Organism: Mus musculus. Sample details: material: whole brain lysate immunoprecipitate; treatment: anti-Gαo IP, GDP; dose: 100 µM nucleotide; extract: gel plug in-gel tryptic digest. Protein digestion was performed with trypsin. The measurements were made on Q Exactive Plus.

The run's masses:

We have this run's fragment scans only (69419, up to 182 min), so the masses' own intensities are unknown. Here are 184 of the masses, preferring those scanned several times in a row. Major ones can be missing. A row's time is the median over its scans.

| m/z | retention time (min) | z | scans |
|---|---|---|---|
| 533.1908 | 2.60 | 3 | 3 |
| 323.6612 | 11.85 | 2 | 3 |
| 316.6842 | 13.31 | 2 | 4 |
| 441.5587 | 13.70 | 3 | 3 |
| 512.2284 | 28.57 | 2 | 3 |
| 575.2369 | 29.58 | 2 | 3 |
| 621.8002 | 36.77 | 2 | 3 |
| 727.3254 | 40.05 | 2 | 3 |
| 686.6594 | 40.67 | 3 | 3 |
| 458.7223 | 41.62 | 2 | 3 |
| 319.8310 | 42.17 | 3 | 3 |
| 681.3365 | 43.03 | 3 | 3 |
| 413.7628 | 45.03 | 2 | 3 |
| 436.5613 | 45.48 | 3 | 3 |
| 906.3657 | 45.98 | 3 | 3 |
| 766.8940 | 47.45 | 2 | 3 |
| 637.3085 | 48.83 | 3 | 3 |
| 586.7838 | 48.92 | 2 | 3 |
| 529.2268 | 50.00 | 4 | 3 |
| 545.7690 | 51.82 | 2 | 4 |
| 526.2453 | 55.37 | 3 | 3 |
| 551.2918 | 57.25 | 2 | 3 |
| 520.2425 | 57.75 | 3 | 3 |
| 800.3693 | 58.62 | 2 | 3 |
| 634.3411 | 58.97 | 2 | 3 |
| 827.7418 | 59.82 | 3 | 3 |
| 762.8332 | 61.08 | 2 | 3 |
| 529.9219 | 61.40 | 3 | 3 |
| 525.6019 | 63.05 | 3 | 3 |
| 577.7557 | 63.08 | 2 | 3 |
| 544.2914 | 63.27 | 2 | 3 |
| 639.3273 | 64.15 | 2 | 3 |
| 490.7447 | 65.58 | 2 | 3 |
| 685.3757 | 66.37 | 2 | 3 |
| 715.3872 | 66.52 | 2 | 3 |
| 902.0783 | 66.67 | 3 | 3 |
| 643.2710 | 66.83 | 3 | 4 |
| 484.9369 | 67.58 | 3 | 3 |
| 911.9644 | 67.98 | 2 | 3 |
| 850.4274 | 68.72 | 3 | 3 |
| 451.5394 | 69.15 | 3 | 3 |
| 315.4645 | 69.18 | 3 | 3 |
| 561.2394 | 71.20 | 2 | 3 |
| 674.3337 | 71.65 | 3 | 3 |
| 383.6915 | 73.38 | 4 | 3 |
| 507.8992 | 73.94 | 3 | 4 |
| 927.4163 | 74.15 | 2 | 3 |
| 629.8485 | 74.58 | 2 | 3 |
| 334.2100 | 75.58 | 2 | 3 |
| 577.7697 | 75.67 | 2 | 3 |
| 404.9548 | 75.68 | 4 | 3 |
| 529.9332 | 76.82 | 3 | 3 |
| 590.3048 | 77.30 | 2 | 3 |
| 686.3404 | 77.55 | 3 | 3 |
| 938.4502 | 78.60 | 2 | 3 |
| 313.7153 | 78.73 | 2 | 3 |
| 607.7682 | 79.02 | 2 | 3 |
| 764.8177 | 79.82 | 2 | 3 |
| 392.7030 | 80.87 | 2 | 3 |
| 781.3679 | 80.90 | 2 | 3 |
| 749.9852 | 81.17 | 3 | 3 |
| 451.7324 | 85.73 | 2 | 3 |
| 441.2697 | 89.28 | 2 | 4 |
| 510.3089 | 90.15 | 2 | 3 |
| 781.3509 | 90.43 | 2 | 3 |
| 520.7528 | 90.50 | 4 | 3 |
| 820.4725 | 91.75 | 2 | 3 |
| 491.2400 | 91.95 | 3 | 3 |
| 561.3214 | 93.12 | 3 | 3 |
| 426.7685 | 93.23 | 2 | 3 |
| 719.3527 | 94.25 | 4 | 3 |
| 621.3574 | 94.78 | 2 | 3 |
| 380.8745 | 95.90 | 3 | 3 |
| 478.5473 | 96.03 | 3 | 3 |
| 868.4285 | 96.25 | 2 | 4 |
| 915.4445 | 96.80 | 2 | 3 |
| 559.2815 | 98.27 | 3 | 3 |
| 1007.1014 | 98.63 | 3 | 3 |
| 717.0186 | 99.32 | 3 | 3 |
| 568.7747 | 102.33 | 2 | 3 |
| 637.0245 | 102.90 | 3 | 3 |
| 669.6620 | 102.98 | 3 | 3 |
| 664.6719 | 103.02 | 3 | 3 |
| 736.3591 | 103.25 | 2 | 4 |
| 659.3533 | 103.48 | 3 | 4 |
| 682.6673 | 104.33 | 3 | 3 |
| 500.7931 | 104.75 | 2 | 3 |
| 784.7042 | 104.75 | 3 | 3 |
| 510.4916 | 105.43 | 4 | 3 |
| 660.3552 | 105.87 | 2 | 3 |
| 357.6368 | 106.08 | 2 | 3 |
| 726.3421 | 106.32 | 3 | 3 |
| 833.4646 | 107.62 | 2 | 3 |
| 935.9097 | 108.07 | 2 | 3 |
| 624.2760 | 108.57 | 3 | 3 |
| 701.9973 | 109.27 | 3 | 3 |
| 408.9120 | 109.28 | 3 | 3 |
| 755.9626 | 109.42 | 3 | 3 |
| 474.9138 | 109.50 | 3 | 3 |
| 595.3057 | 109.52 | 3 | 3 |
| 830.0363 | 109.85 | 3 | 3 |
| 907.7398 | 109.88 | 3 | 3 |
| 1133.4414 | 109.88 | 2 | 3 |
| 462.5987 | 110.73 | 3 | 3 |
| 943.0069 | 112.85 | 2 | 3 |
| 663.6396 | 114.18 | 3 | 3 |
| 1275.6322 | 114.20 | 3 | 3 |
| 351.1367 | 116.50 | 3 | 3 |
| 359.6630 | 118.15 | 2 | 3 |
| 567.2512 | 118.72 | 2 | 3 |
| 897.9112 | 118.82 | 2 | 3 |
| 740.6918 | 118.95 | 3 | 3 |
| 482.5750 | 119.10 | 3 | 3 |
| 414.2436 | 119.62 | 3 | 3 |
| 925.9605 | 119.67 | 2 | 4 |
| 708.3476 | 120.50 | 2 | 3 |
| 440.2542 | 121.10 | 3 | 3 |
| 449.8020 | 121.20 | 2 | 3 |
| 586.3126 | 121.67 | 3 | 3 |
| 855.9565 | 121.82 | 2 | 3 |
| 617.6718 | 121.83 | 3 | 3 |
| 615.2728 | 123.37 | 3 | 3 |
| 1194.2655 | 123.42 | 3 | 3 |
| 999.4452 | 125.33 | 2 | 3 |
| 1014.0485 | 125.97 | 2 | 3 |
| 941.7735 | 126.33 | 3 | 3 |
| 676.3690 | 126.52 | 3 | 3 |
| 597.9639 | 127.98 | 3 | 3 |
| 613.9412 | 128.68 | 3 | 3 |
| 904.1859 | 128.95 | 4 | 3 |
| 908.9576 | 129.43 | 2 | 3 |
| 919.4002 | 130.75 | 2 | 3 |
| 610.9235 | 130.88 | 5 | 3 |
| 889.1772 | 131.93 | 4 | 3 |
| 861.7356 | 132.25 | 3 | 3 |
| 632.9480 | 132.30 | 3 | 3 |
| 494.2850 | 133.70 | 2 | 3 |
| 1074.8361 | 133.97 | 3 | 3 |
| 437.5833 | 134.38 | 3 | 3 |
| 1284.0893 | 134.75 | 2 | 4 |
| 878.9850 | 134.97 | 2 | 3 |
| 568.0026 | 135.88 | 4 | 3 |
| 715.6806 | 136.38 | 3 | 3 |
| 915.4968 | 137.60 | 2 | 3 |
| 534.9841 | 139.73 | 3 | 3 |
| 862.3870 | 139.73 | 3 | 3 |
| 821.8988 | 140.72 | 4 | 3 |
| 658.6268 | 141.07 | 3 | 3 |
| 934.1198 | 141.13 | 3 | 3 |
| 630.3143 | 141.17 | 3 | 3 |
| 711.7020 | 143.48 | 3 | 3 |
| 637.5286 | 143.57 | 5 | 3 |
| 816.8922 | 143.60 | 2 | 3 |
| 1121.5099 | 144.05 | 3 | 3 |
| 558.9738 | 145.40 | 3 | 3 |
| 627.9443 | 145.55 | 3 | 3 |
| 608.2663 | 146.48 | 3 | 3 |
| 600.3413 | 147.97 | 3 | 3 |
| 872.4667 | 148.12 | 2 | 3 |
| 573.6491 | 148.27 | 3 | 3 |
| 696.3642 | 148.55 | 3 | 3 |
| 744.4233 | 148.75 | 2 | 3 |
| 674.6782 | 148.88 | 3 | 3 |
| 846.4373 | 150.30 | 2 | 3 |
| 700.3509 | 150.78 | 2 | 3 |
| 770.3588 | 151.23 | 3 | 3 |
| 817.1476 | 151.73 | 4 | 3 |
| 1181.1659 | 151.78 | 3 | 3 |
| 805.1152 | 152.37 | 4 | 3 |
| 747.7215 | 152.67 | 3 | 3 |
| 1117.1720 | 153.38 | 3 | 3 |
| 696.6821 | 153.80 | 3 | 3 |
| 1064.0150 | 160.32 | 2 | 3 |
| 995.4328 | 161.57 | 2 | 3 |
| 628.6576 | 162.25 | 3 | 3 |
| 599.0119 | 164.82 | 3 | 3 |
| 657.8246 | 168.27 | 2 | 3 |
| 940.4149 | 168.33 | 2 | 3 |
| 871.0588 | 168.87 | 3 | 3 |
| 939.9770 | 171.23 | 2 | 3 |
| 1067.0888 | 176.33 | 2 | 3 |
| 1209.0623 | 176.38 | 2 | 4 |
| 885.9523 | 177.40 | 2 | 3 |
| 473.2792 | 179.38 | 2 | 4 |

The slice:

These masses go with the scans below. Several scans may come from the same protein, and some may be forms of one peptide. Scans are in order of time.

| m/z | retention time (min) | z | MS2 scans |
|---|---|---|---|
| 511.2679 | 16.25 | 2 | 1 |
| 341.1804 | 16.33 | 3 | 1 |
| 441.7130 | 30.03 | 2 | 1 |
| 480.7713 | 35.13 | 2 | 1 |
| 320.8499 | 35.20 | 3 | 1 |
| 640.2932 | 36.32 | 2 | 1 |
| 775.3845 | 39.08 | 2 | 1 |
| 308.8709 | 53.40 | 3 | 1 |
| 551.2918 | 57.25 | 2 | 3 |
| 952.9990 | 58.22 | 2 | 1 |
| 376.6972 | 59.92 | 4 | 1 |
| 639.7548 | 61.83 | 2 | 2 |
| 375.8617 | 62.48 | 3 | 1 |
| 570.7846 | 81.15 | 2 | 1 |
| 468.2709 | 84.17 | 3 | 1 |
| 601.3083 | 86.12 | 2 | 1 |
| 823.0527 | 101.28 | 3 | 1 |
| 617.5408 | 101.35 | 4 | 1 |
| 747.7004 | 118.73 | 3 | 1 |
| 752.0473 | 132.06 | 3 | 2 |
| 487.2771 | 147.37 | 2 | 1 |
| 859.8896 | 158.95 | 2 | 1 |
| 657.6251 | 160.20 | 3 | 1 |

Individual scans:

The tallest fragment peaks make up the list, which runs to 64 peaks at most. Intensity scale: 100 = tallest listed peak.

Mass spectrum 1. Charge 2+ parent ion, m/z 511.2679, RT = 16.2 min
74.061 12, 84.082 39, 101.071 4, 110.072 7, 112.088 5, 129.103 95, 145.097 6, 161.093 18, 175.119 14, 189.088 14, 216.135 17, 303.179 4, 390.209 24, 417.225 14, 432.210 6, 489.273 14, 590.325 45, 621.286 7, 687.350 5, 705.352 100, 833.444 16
Identified fragments: y6 (705.352); y5 (590.325); immonium K-NH3 (84.082); y3 (390.209); a2 (161.093); int SK (216.135); y7 (833.444); y4 (489.273); y1 (175.119); y7^2+ (417.225); b2 (189.088); a1 (74.061); b4 (432.210); y6-H2O (687.350); immonium R-NH3 (112.088); immonium Q (101.071); y2 (303.179)
Shortlist: {"TSKDTVSQR": "confident, 99%"}

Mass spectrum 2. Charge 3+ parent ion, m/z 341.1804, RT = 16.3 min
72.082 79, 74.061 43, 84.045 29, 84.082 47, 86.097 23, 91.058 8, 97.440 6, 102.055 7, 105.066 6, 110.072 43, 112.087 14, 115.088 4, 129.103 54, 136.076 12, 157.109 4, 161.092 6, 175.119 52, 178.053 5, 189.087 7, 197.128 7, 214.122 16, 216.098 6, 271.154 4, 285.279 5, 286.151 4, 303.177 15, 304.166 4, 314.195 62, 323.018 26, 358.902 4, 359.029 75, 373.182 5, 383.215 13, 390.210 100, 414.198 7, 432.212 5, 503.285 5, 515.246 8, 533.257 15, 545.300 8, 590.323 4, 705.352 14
Same neutral mass as scan 1, in a different charge state and at about the same time. Recurring here: scan 1's b2, b4, y1, y2, y3, y5 and y6.
Identified fragments: y3 (390.210); immonium V (72.082); y1 (175.119); immonium K-NH3 (84.082); a1 (74.061); immonium Q-NH3 (84.045); b5 (533.257); y2 (303.177); y6 (705.352); immonium R-NH3 (112.087); b5-H2O (515.246); b2 (189.087); b4-H2O (414.198); a2 (161.092); int SQ (216.098); b4 (432.212); y3-NH3 (373.182); y5 (590.323); y1-H2O (157.109); y2-NH3 (286.151)
Shortlist: {"TSKDTVSQR": "confident, 99%"}

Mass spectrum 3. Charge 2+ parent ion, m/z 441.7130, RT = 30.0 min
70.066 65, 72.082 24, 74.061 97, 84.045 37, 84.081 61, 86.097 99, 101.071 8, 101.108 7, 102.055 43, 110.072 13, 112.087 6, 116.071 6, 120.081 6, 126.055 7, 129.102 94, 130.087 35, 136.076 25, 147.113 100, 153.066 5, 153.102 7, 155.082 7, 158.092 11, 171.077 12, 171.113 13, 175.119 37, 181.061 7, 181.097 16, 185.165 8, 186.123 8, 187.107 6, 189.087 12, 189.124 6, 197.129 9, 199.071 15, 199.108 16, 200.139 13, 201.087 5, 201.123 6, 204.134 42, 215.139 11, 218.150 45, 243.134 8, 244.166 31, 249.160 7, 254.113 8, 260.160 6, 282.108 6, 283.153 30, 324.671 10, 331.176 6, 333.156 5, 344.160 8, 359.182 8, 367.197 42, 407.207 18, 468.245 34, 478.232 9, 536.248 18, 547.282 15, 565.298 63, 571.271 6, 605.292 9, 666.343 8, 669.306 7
Identified fragments: y1 (147.113); immonium T (74.061); y1-H2O (129.102); immonium P (70.066); y5 (565.298); immonium K-NH3 (84.081); a1 (102.055); y2 (204.134); y3 (367.197); immonium E-H2O (84.045); y1-NH3 (130.087); y4 (468.245); y5^2+ (283.153); immonium Y (136.076); b2-H2O (199.071); y5-H2O (547.282); a2 (189.087); y6-H2O^2+ (324.671); y6 (666.343); y2-H2O (186.123); immonium K (101.108); y2-NH3 (187.107)
Shortlist: {"ESTPTYGK": "confident, 99%"}

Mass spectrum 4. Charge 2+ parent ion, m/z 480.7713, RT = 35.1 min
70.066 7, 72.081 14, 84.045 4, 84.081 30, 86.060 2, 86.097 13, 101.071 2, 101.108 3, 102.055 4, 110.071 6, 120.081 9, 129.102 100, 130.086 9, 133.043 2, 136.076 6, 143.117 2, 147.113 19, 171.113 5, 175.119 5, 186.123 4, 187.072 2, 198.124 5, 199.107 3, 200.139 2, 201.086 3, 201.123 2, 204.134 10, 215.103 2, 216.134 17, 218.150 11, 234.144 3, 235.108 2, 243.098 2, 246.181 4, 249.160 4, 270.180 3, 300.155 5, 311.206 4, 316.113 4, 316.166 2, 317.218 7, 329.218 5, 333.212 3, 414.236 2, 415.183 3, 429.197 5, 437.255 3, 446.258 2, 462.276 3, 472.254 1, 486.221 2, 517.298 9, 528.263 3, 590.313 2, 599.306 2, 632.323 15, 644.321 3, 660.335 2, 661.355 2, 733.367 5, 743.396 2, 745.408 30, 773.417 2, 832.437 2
Identified fragments: y1-H2O (129.102); immonium K-NH3 (84.081); y7 (745.408); y1 (147.113); b2 (216.134); y6 (632.323); immonium V (72.081); immonium L/I (86.097); y2 (218.150); y1-NH3 (130.086); y5 (517.298); y3 (317.218); int LDAE (429.197); int LDA (300.155); b2-H2O (198.124); b3 (329.218); b3-H2O (311.206); int DAE (316.113); immonium E (102.055); immonium E-H2O (84.045); int DAEV (415.183); b2-NH3 (199.107); b6 (644.321); immonium K (101.108); y8^2+ (437.255); y2-H2O (200.139); y4 (446.258); b7 (743.396); y2-NH3 (201.123); prec-NH3^2+ (472.254)
Shortlist: {"SKLDAEVAK": "confident, 99%"}

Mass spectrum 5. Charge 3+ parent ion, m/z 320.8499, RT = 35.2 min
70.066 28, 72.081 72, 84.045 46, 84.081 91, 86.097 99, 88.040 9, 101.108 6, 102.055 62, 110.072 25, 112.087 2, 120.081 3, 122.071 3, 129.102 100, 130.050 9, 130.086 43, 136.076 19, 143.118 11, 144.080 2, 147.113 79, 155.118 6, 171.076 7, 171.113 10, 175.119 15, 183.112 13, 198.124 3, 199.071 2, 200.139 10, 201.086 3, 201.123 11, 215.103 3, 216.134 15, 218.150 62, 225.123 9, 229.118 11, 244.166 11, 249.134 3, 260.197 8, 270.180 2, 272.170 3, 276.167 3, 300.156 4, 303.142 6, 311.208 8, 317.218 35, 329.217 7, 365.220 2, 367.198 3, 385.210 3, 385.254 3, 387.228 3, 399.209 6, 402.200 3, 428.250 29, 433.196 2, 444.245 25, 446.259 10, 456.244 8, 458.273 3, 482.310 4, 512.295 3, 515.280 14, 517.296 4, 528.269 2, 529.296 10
The same neutral mass as scan 4, in a different charge state and at about the same time. Recurring here: scan 4's b2, b3, y1, y2, y3, y4 and y5.
Identified fragments: y1-H2O (129.102); immonium L/I (86.097); immonium K-NH3 (84.081); y1 (147.113); immonium V (72.081); y2 (218.150); immonium E (102.055); immonium E-H2O (84.045); y1-NH3 (130.086); y3 (317.218); y4-H2O (428.250); b4 (444.245); b2 (216.134); b5 (515.280); y2-NH3 (201.123); int VA-CO (143.118); int LD (229.118); y2-H2O (200.139); int VA (171.113); y4 (446.259); immonium D (88.040); b3-H2O (311.208); b3 (329.217); immonium K (101.108); b8-NH3^2+ (399.209); y5 (517.296); int LDA (300.156); b2-H2O (198.124); int AE (201.086)
Shortlist: {"SKLDAEVAK": "confident, 99%"}

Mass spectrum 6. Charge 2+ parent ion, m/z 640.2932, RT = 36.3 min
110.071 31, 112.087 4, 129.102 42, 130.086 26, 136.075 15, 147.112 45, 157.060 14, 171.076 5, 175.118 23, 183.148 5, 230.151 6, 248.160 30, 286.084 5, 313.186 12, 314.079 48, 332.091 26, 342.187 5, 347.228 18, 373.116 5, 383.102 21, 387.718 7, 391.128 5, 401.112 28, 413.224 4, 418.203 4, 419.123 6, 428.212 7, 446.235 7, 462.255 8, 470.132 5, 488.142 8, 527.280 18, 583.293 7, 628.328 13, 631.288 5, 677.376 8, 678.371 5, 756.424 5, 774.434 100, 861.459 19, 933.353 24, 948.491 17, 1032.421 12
Identified fragments: y7 (774.434); b3-H2O (314.079); y1 (147.112); y1-H2O (129.102); y2 (248.160); b4-H2O (401.112); b3 (332.091); y1-NH3 (130.086); b9 (933.353); y8 (861.459); int PSKDV (527.280); y3 (347.228); y9 (948.491); int PSKDVT (628.328); int PSK (313.186); b10 (1032.421); y4 (462.255); y6 (677.376); b5-H2O (488.142); y7^2+ (387.718); int PSKD (428.212); y2-H2O (230.151); b4 (419.123); prec-H2O^2+ (631.288); y7-H2O (756.424); a4 (391.128)
Shortlist: {"C[+39.9949]STSSPSKDVTK": "leaning, 70%"}

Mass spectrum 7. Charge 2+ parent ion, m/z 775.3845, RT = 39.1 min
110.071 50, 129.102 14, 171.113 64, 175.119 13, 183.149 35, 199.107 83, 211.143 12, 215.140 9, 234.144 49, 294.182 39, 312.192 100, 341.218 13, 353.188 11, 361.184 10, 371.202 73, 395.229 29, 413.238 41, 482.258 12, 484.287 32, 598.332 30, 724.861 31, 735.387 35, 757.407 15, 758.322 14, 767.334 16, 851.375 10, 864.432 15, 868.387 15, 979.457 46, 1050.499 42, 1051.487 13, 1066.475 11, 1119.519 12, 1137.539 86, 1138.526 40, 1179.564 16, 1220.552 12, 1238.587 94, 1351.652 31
Identified fragments: b3 (312.192); y11 (1238.587); y10 (1137.539); b2 (199.107); y3 (371.202); a2 (171.113); immonium H (110.071); y2 (234.144); y8 (979.457); y9 (1050.499); b4 (413.238); b3-H2O (294.182); y6 (735.387); int PL-CO (183.149); y4 (484.287); y13^2+ (724.861); y12 (1351.652); y5 (598.332); b4-H2O (395.229); b11 (1179.564); y7 (864.432); y1-H2O (129.102); y10-H2O (1119.519); int PL (211.143); b5-H2O (482.258); y11-H2O (1220.552); y3-H2O (353.188); b10 (1066.475); int LT (215.140)
Shortlist: {"TPLTSADEHNIHSK": "confident, 99%"}

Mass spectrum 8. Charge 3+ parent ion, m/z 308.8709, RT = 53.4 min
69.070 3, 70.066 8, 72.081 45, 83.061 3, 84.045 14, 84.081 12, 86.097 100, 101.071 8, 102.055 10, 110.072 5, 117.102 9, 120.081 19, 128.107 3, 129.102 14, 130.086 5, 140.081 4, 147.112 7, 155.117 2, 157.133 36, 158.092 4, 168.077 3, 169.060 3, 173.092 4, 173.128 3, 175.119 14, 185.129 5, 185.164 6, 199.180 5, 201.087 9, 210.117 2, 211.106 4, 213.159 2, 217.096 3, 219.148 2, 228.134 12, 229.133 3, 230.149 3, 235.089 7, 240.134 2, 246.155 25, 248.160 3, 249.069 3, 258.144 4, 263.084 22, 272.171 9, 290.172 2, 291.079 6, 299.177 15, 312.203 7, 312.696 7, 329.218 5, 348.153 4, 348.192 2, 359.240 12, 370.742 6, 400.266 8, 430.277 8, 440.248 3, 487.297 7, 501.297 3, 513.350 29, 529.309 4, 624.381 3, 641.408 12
Identified fragments: immonium L/I (86.097); immonium V (72.081); a2 (157.133); y4 (513.350); immonium Q-NH3 (84.045); y1 (175.119); immonium K-NH3 (84.081); y5 (641.408); int VQ (228.134); y2 (272.171); immonium P (70.066); y3 (400.266); immonium Q (101.071); y5-NH3^2+ (312.696); y6^2+ (370.742); int IV-CO (185.164); b2 (185.129); y1-NH3 (158.092); y5-NH3 (624.381); int IV (213.159)
Shortlist: {"AIVQLKPR": "confident, 99%"}

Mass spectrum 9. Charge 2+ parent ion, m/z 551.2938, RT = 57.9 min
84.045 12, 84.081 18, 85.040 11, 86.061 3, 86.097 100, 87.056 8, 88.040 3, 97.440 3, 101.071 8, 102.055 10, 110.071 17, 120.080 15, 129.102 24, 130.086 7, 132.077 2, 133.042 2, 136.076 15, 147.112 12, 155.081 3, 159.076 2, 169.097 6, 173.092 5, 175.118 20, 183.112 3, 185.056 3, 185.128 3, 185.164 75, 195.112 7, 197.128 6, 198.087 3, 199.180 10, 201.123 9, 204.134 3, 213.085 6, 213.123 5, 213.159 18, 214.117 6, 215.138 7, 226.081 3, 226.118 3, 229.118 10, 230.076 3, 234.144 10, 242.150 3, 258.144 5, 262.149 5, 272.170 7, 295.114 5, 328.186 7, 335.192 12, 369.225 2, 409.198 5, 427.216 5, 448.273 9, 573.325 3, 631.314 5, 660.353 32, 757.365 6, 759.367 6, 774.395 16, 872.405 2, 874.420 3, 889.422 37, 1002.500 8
Identified fragments: immonium L/I (86.097); a2 (185.164); y8 (889.422); y6 (660.353); y1-H2O (129.102); immonium K-NH3 (84.081); b2 (213.159); y7 (774.395); y3 (335.192); y1 (147.112); int LD (229.118); y2 (234.144); y4 (448.273); int LD-CO (201.123); y9 (1002.500); immonium N (87.056); b3 (328.186); int LT (215.138); y1-NH3 (130.086); int LT-H2O (197.128); int PD (213.085); y7-NH3 (757.365); int PDLT (427.216); int DN (230.076); immonium D (88.040); y8-NH3 (872.405)
Shortlist: {"VLDNPDLTSK": "confident, 99%"}

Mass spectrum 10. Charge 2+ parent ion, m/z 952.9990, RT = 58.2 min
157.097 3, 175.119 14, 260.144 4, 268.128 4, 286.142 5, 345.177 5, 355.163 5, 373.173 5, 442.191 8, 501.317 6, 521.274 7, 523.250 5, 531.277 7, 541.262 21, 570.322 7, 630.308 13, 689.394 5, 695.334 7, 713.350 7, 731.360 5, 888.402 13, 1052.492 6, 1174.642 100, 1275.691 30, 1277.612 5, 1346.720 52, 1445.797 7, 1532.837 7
Identified fragments: y11 (1174.642); y13 (1346.720); y12 (1275.691); b6-H2O (541.262); y1 (175.119); b7 (630.308); b5-H2O (442.191); b8-H2O (713.350); y14 (1445.797); y15 (1532.837); y4 (501.317); b3 (286.142); y6 (689.394); b8 (731.360); b4 (373.173); b4-H2O (355.163); a4 (345.177); b3-H2O (268.128); a2 (157.097)
Shortlist: {"SPTSSVATPSSTISTPTKR": "confident, 99%"}

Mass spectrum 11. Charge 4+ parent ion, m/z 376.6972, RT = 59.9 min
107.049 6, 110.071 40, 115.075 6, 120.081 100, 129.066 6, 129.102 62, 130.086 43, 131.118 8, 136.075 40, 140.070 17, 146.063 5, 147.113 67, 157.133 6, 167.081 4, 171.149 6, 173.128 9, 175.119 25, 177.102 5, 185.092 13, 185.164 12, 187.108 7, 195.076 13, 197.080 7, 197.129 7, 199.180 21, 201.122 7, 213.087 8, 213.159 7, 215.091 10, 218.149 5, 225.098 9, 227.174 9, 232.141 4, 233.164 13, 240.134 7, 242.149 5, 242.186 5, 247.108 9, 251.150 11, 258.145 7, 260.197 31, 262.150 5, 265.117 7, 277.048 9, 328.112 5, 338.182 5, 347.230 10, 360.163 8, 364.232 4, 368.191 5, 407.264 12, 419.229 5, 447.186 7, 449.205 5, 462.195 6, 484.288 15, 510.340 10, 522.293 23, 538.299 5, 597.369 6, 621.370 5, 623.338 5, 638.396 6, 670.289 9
Identified fragments: y1 (147.113); y1-H2O (129.102); y1-NH3 (130.086); immonium H (110.071); immonium Y (136.075); y2 (260.197); y4 (484.288); y3 (347.230); y5 (597.369); int IHS (338.182); y2-H2O (242.186); y7-H2O^2+ (419.229)
Shortlist: {"VKEYEEEIHSLK": "fairly confident, 90%"}

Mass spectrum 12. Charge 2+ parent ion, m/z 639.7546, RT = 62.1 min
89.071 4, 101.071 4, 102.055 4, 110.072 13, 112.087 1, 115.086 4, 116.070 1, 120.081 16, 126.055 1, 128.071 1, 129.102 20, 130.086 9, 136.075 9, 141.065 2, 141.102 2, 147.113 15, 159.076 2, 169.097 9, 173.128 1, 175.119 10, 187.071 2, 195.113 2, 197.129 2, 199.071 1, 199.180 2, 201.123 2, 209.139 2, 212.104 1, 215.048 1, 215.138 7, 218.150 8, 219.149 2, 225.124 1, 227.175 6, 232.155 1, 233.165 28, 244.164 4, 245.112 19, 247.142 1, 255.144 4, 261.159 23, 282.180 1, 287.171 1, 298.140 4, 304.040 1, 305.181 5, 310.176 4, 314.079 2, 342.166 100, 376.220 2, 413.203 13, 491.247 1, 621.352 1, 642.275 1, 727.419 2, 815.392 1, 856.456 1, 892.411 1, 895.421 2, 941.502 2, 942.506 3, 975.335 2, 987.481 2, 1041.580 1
Identified fragments: nothing assigned
Shortlist: unknown

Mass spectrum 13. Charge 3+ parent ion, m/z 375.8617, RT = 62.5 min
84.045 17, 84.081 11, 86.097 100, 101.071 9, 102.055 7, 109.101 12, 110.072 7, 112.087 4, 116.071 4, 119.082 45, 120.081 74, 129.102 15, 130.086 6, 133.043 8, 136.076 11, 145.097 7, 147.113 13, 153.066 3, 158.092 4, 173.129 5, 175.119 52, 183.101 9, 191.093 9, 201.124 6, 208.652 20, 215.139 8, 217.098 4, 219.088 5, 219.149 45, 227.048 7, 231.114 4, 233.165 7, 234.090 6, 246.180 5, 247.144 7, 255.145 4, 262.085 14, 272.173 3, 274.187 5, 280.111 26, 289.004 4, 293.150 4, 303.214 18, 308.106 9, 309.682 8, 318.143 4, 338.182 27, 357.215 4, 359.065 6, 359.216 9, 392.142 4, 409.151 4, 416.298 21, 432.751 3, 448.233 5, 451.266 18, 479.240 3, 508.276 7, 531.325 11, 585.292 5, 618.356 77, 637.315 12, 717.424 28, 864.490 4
Identified fragments: immonium L/I (86.097); y5 (618.356); immonium F (120.081); y1 (175.119); int FV-CO (219.149); y6 (717.424); int C[+57.0215]F-CO (280.111); y3 (416.298); y3^2+ (208.652); y2 (303.214); b2 (262.085); immonium K-NH3 (84.081); y4 (531.325); int C[+57.0215]F (308.106); y6^2+ (359.216); y5^2+ (309.682); immonium C(cam) (133.043); int FV (247.144); a2 (234.090); y1-NH3 (158.092); immonium R-NH3 (112.087); b3 (409.151); int DLK (357.215); y7 (864.490); y7^2+ (432.751)
Shortlist: {"TC[+57.0215]FVSDLKR": "confident, 99%"}

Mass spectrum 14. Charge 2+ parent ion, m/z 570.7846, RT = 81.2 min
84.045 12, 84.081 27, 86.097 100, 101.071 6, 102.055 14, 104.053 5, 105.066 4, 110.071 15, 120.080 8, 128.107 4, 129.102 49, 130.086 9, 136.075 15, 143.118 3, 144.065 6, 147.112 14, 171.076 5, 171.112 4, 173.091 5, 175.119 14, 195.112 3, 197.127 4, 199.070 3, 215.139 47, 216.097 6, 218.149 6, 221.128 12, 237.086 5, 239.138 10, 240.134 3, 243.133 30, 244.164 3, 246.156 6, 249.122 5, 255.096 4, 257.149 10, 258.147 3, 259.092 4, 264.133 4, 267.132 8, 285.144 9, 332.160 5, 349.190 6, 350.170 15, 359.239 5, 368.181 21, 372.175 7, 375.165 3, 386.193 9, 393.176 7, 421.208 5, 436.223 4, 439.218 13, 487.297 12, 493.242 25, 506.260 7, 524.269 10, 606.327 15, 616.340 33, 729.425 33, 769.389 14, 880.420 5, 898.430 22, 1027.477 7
Identified fragments: immonium L/I (86.097); y1-H2O (129.102); a2 (215.139); b2 (243.133); immonium K-NH3 (84.081); y5 (493.242); y8 (898.430); immonium Y (136.075); y6 (606.327); y7 (769.389); immonium E (102.055); y1 (147.112); immonium E-H2O (84.045); y1-NH3 (130.086); y9 (1027.477); b3 (372.175); y2 (218.149); y3 (349.190); y3-NH3 (332.160); y8-H2O (880.420); int YLGS (421.208); immonium M (104.053); int LG (171.112); y4 (436.223); int EE (259.092); int LG-CO (143.118)
Shortlist: {"LEEYLGSMAK": "confident, 99%"}

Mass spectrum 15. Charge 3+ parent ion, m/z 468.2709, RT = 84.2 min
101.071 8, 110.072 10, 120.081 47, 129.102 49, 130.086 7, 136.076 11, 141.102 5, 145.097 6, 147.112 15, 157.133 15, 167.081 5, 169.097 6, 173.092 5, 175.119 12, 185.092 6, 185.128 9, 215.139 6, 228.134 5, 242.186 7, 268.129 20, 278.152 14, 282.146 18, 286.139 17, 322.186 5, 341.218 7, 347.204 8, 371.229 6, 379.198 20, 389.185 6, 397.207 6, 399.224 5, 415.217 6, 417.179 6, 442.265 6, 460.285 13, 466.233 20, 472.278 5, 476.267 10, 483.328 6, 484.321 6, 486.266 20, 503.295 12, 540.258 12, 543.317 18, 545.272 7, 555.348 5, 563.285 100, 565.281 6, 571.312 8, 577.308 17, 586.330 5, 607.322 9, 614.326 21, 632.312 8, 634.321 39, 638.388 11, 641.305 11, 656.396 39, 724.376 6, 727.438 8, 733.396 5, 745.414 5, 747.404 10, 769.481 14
Identified fragments: y5 (563.285); b6 (656.396); y5^2+ (282.146); y1 (175.119); b6-H2O (638.388); y7 (747.404); y3 (347.204); b7 (727.438); y5-H2O (545.272); int EKL (371.229); int EKLA (442.265); b2 (215.139); y11-NH3^2+ (586.330); b4 (472.278)
Shortlist: {"LTEKLAAISEATR": "fairly confident, 90%"}

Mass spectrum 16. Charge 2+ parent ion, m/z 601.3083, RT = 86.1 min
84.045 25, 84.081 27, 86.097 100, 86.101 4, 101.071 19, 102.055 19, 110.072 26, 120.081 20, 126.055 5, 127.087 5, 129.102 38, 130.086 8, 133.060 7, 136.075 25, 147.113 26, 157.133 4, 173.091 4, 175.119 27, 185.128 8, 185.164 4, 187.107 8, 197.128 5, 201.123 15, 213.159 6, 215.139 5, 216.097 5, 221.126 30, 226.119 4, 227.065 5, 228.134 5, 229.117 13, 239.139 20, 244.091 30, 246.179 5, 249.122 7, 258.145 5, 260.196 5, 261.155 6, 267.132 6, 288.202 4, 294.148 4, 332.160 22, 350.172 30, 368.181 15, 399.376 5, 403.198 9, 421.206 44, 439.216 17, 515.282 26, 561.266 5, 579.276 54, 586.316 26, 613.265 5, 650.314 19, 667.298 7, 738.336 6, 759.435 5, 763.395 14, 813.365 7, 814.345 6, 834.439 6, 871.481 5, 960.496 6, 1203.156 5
Identified fragments: nothing assigned
Shortlist: unidentified

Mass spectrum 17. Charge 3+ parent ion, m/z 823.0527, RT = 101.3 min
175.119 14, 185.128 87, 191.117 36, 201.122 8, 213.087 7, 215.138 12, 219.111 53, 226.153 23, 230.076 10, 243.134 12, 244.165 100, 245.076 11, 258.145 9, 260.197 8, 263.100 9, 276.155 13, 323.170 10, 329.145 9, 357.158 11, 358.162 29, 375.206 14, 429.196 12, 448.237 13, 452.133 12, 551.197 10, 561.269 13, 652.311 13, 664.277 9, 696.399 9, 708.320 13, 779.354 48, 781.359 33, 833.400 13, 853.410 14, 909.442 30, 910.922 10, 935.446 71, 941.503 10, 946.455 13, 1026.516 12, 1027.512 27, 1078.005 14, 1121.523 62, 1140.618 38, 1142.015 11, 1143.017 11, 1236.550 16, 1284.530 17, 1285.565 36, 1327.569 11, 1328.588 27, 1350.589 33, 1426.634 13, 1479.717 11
Identified fragments: y2 (244.165); b2 (185.128); y9 (1121.523); int FA (219.111); int FA-CO (191.117); y6 (781.359); y11 (1350.589); y7 (909.442); int LED (358.162); b12-H2O (1328.588); y2-H2O (226.153); y10 (1236.550); y14^2+ (853.410); y3 (375.206); y9^2+ (561.269); y16^2+ (946.455); y5 (652.311); b13-NH3 (1426.634); int LE (243.134); int LE-CO (215.138); b4 (429.196); int ED (245.076); y19^2+ (1142.015); y15^2+ (910.922); int DN (230.076); int KE (258.145); int DF (263.100); int DP (213.087)
Shortlist: {"ALEDFADNIKNDPDKEYNMPK": "confident, 99%"}

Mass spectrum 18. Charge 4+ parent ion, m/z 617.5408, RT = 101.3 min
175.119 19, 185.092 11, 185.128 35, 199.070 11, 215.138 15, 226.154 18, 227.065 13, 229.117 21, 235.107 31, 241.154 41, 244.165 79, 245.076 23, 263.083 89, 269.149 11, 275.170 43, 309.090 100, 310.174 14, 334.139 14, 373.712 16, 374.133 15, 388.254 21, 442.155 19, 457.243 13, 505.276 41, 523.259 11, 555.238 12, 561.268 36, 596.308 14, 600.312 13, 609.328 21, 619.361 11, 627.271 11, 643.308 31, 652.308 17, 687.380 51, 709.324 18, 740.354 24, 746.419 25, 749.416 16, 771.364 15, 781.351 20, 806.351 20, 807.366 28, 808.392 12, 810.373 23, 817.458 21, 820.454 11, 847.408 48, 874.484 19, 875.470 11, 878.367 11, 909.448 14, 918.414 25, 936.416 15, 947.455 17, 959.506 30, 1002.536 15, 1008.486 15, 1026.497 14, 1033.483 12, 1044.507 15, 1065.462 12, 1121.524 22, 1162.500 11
Same neutral mass as scan 17, in a different charge state and at about the same time. The peaks in common include scan 17's b2, y2, y5, y6, y7, y9 and y9^2+.
Identified fragments: y2 (244.165); y9^2+ (561.268); b2 (185.128); y9 (1121.524); y6 (781.351); y2-H2O (226.154); y5 (652.308); y7 (909.448)
Shortlist: {"ALEDFADNIKNDPDKEYNMPK": "fairly confident, 90%"}

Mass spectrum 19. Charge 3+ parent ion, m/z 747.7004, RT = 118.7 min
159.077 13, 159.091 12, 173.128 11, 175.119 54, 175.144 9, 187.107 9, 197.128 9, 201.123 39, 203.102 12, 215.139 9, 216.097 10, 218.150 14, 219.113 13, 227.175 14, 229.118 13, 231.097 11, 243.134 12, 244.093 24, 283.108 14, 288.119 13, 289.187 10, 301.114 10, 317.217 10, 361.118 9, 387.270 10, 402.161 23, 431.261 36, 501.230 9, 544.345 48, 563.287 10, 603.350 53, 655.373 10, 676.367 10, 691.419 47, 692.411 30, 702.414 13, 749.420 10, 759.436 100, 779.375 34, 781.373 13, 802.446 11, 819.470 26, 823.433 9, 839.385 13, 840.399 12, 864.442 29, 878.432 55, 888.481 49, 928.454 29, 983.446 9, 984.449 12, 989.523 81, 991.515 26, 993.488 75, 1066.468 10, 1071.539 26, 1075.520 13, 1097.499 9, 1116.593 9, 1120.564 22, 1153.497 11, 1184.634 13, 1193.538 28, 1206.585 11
Identified fragments: y7 (759.436); y9 (989.523); y1 (175.119); y5 (603.350); y8 (888.481); int AGD (244.093); y6 (702.414); int TEG (288.119); b19^2+ (984.449); b11 (1153.497); y3 (387.270); b10 (1066.468)
Shortlist: {"SKEYSIAGDDSVTEGVTDLVR": "confident, 99%"}

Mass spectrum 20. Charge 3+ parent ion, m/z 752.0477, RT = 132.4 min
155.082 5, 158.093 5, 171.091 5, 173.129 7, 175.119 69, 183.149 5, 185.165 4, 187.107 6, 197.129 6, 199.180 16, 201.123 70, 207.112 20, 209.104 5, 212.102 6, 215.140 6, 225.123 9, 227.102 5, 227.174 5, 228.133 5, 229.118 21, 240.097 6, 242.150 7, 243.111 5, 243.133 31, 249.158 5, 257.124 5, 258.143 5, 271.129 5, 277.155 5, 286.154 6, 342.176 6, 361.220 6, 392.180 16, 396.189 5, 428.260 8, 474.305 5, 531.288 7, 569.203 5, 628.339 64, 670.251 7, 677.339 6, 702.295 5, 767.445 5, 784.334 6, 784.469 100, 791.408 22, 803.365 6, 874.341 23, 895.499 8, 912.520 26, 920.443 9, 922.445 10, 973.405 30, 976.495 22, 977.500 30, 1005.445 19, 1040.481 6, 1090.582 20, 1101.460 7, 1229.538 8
Identified fragments: y7 (784.469); y1 (175.119); b8 (973.405); y8 (912.520); b7 (874.341); b10 (1229.538); y8-NH3 (895.499); b5 (670.251); b9 (1101.460); y3 (361.220); y7-NH3 (767.445); b4 (569.203); y1-NH3 (158.093); y4 (474.305)
Shortlist: {"[+42.0106]-MEEHTFGVQQIQPNVISVR": "confident, 99%"}

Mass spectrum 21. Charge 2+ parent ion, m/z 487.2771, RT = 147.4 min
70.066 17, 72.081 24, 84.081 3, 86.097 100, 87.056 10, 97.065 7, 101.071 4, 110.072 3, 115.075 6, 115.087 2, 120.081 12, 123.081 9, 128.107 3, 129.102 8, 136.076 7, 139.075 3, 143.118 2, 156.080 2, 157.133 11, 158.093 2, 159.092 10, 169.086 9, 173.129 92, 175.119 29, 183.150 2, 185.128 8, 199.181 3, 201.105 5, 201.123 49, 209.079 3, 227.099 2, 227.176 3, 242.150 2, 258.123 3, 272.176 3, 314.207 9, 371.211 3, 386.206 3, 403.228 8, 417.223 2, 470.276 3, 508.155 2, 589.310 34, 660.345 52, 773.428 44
Identified fragments: immonium L/I (86.097); a2 (173.129); y5 (660.345); b2 (201.123); y6 (773.428); y4 (589.310); y1 (175.119); int LA-CO (157.133); immonium W (159.092); b3 (314.207); int LA (185.128); y3 (403.228); int LL-CO (199.181); int AW (258.123); y3-NH3 (386.206); int LL (227.176); y1-NH3 (158.093)
Shortlist: {"SLLAWLDR": "confident, 99%"}

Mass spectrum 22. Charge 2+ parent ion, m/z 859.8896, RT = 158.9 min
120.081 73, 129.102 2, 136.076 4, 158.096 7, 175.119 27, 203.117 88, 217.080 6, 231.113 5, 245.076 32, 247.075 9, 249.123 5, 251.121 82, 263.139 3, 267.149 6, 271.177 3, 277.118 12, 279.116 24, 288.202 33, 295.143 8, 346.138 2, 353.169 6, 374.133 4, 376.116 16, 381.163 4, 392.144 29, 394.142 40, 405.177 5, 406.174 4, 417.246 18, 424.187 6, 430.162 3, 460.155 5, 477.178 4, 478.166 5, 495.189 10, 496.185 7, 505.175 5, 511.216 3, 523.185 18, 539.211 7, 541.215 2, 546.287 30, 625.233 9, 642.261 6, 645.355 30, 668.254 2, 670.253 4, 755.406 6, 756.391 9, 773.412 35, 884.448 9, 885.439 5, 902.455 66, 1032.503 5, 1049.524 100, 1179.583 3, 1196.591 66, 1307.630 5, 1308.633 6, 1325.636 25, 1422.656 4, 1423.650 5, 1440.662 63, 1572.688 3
Identified fragments: y8 (1049.524); a2 (251.121); immonium F (120.081); y9 (1196.591); y7 (902.455); y11 (1440.662); b3 (394.142); y6 (773.412); y2 (288.202); int DE (245.076); y5 (645.355); y4 (546.287); int DEF (392.144); y1 (175.119); y10 (1325.636); b2 (279.116); y3 (417.246); b4 (523.185); int MDE (376.116); int EF (277.118); a4 (495.189); y6-NH3 (756.391); y7-H2O (884.448); int MD (247.075); int FF (295.143); int DEFF (539.211); int EFF (424.187); int FF-CO (267.149); y6-H2O (755.406); int DE-CO (217.080); y10-H2O isotope (1308.633); a5 (642.261); b4-H2O (505.175); int EF-CO (249.123); y10-H2O (1307.630); y11-H2O isotope (1423.650); int FEQ (405.177); y8-NH3 (1032.503); int EFF-H2O (406.174); b5 (670.253); int DEF-H2O (374.133); y11-H2O (1422.656); y2-NH3 (271.177)
Shortlist: {"FMDEFFEQVEEIR": "confident, 99%"}

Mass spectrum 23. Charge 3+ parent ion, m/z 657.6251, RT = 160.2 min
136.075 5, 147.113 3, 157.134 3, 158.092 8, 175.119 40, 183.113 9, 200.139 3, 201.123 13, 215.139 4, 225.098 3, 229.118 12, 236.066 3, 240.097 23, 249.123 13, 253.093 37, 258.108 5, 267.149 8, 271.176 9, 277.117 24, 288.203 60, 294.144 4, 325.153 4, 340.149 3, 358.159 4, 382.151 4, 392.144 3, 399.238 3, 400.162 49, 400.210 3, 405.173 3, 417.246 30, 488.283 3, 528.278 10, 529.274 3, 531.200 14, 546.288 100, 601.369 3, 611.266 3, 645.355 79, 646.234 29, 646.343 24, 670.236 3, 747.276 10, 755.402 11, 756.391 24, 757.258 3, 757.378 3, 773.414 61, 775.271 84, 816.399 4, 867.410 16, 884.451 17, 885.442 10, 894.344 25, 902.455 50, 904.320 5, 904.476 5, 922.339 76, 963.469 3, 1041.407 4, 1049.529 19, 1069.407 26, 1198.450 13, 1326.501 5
Relative to scan 22, this peptide measures about 252.09 Da heavier. Shared peaks include scan 22's y1, y2, y3, y4, y5, y6, y7 and y8. Shifted by that mass: scan 22's b2 to 531.200 (b4 here), b3 to 646.234 (b5 here), b4 to 775.271 (b6 here), b5 to 922.339 (b7 here).
Identified fragments: y4 (546.288); b6 (775.271); y5 (645.355); b7 (922.339); y6 (773.414); y2 (288.203); y7 (902.455); b3 (400.162); y1 (175.119); b2 (253.093); y3 (417.246); b5 (646.234); b8 (1069.407); a7 (894.344); int EF (277.117); y6-NH3 (756.391); int EQ-H2O (240.097); y8 (1049.529); y7-H2O (884.451); b4 (531.200); int VE-CO (201.123); b9 (1198.450); int EF-CO (249.123); int VE (229.118); y6-H2O (755.402); y4-H2O (528.278); a6 (747.276); y2-NH3 (271.176); y1-NH3 (158.092); b10 (1326.501); int EQ (258.108); b3-H2O (382.151); int VEE (358.159); a8 (1041.407); int VEE-H2O (340.149); b6-H2O (757.258); a2 (225.098); int FEQ (405.173); y3-H2O (399.238); int DEF (392.144)
Shortlist: {"DHFMDEFFEQVEEIR": "confident, 99%"}

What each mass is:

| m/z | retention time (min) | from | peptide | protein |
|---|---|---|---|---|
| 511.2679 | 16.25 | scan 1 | TSKDTVSQR | Ap2a2 |
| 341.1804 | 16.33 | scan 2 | TSKDTVSQR | Ap2a2 |
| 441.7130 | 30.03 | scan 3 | ESTPTYGK | Cnksr2 |
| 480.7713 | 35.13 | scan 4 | SKLDAEVAK | Ctnna2 |
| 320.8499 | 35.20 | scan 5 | SKLDAEVAK | Ctnna2 |
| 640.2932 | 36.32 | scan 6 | C[+39.9949]STSSPSKDVTK (uncertain) | Cep170, if the peptide is right |
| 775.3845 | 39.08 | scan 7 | TPLTSADEHNIHSK | Cep170 |
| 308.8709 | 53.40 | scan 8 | AIVQLKPR | Plec |
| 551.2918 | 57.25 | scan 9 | VLDNPDLTSK | Cnksr2 |
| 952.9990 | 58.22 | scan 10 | SPTSSVATPSSTISTPTKR | Cnksr2 |
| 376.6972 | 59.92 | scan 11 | VKEYEEEIHSLK | Syngap1 |
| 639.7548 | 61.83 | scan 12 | unassigned | - |
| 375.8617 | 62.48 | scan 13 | TC[+57.0215]FVSDLKR | Actr10 |
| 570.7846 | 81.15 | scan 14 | LEEYLGSMAK | Exoc7 |
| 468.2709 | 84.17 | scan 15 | LTEKLAAISEATR | Plec |
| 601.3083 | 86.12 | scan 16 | unassigned | - |
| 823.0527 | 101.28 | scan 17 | ALEDFADNIKNDPDKEYNMPK | Exoc7 |
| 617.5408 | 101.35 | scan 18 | ALEDFADNIKNDPDKEYNMPK | Exoc7 |
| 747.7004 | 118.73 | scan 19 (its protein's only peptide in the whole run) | SKEYSIAGDDSVTEGVTDLVR | Sgsm3 (rests on one peptide) |
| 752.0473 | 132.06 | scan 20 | [+42.0106]-MEEHTFGVQQIQPNVISVR | Nos1 |
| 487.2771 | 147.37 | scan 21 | SLLAWLDR | Cnksr2 |
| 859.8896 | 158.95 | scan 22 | FMDEFFEQVEEIR | Stx1b (or a close relative) |
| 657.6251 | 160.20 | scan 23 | DHFMDEFFEQVEEIR | Stx1b |

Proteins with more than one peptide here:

- Scans 3, 9, 10 and 21: 4 peptides of Connector enhancer of kinase suppressor of ras 2 (Cnksr2, Q80YA9). These scans cover residues 137-144, 325-343, 429-436 and 973-982 of its 1032 residues.
- Scans 8 and 15: 2 peptides of Plectin (Plec, Q9QXS1). These scans cover residues 935-942 and 1980-1992 of its 4691 residues.
- Scans 14, 17 and 18: 2 peptides of Exocyst complex component 7 (Exoc7, O35250). These scans cover residues 109-118 and 424-444 of its 697 residues.
- Scans 22 and 23: 2 peptides of Syntaxin-1B (Stx1b, P61264). These scans cover residues 26-40 of its 288 residues. 1 of the peptides could also come from a close relative.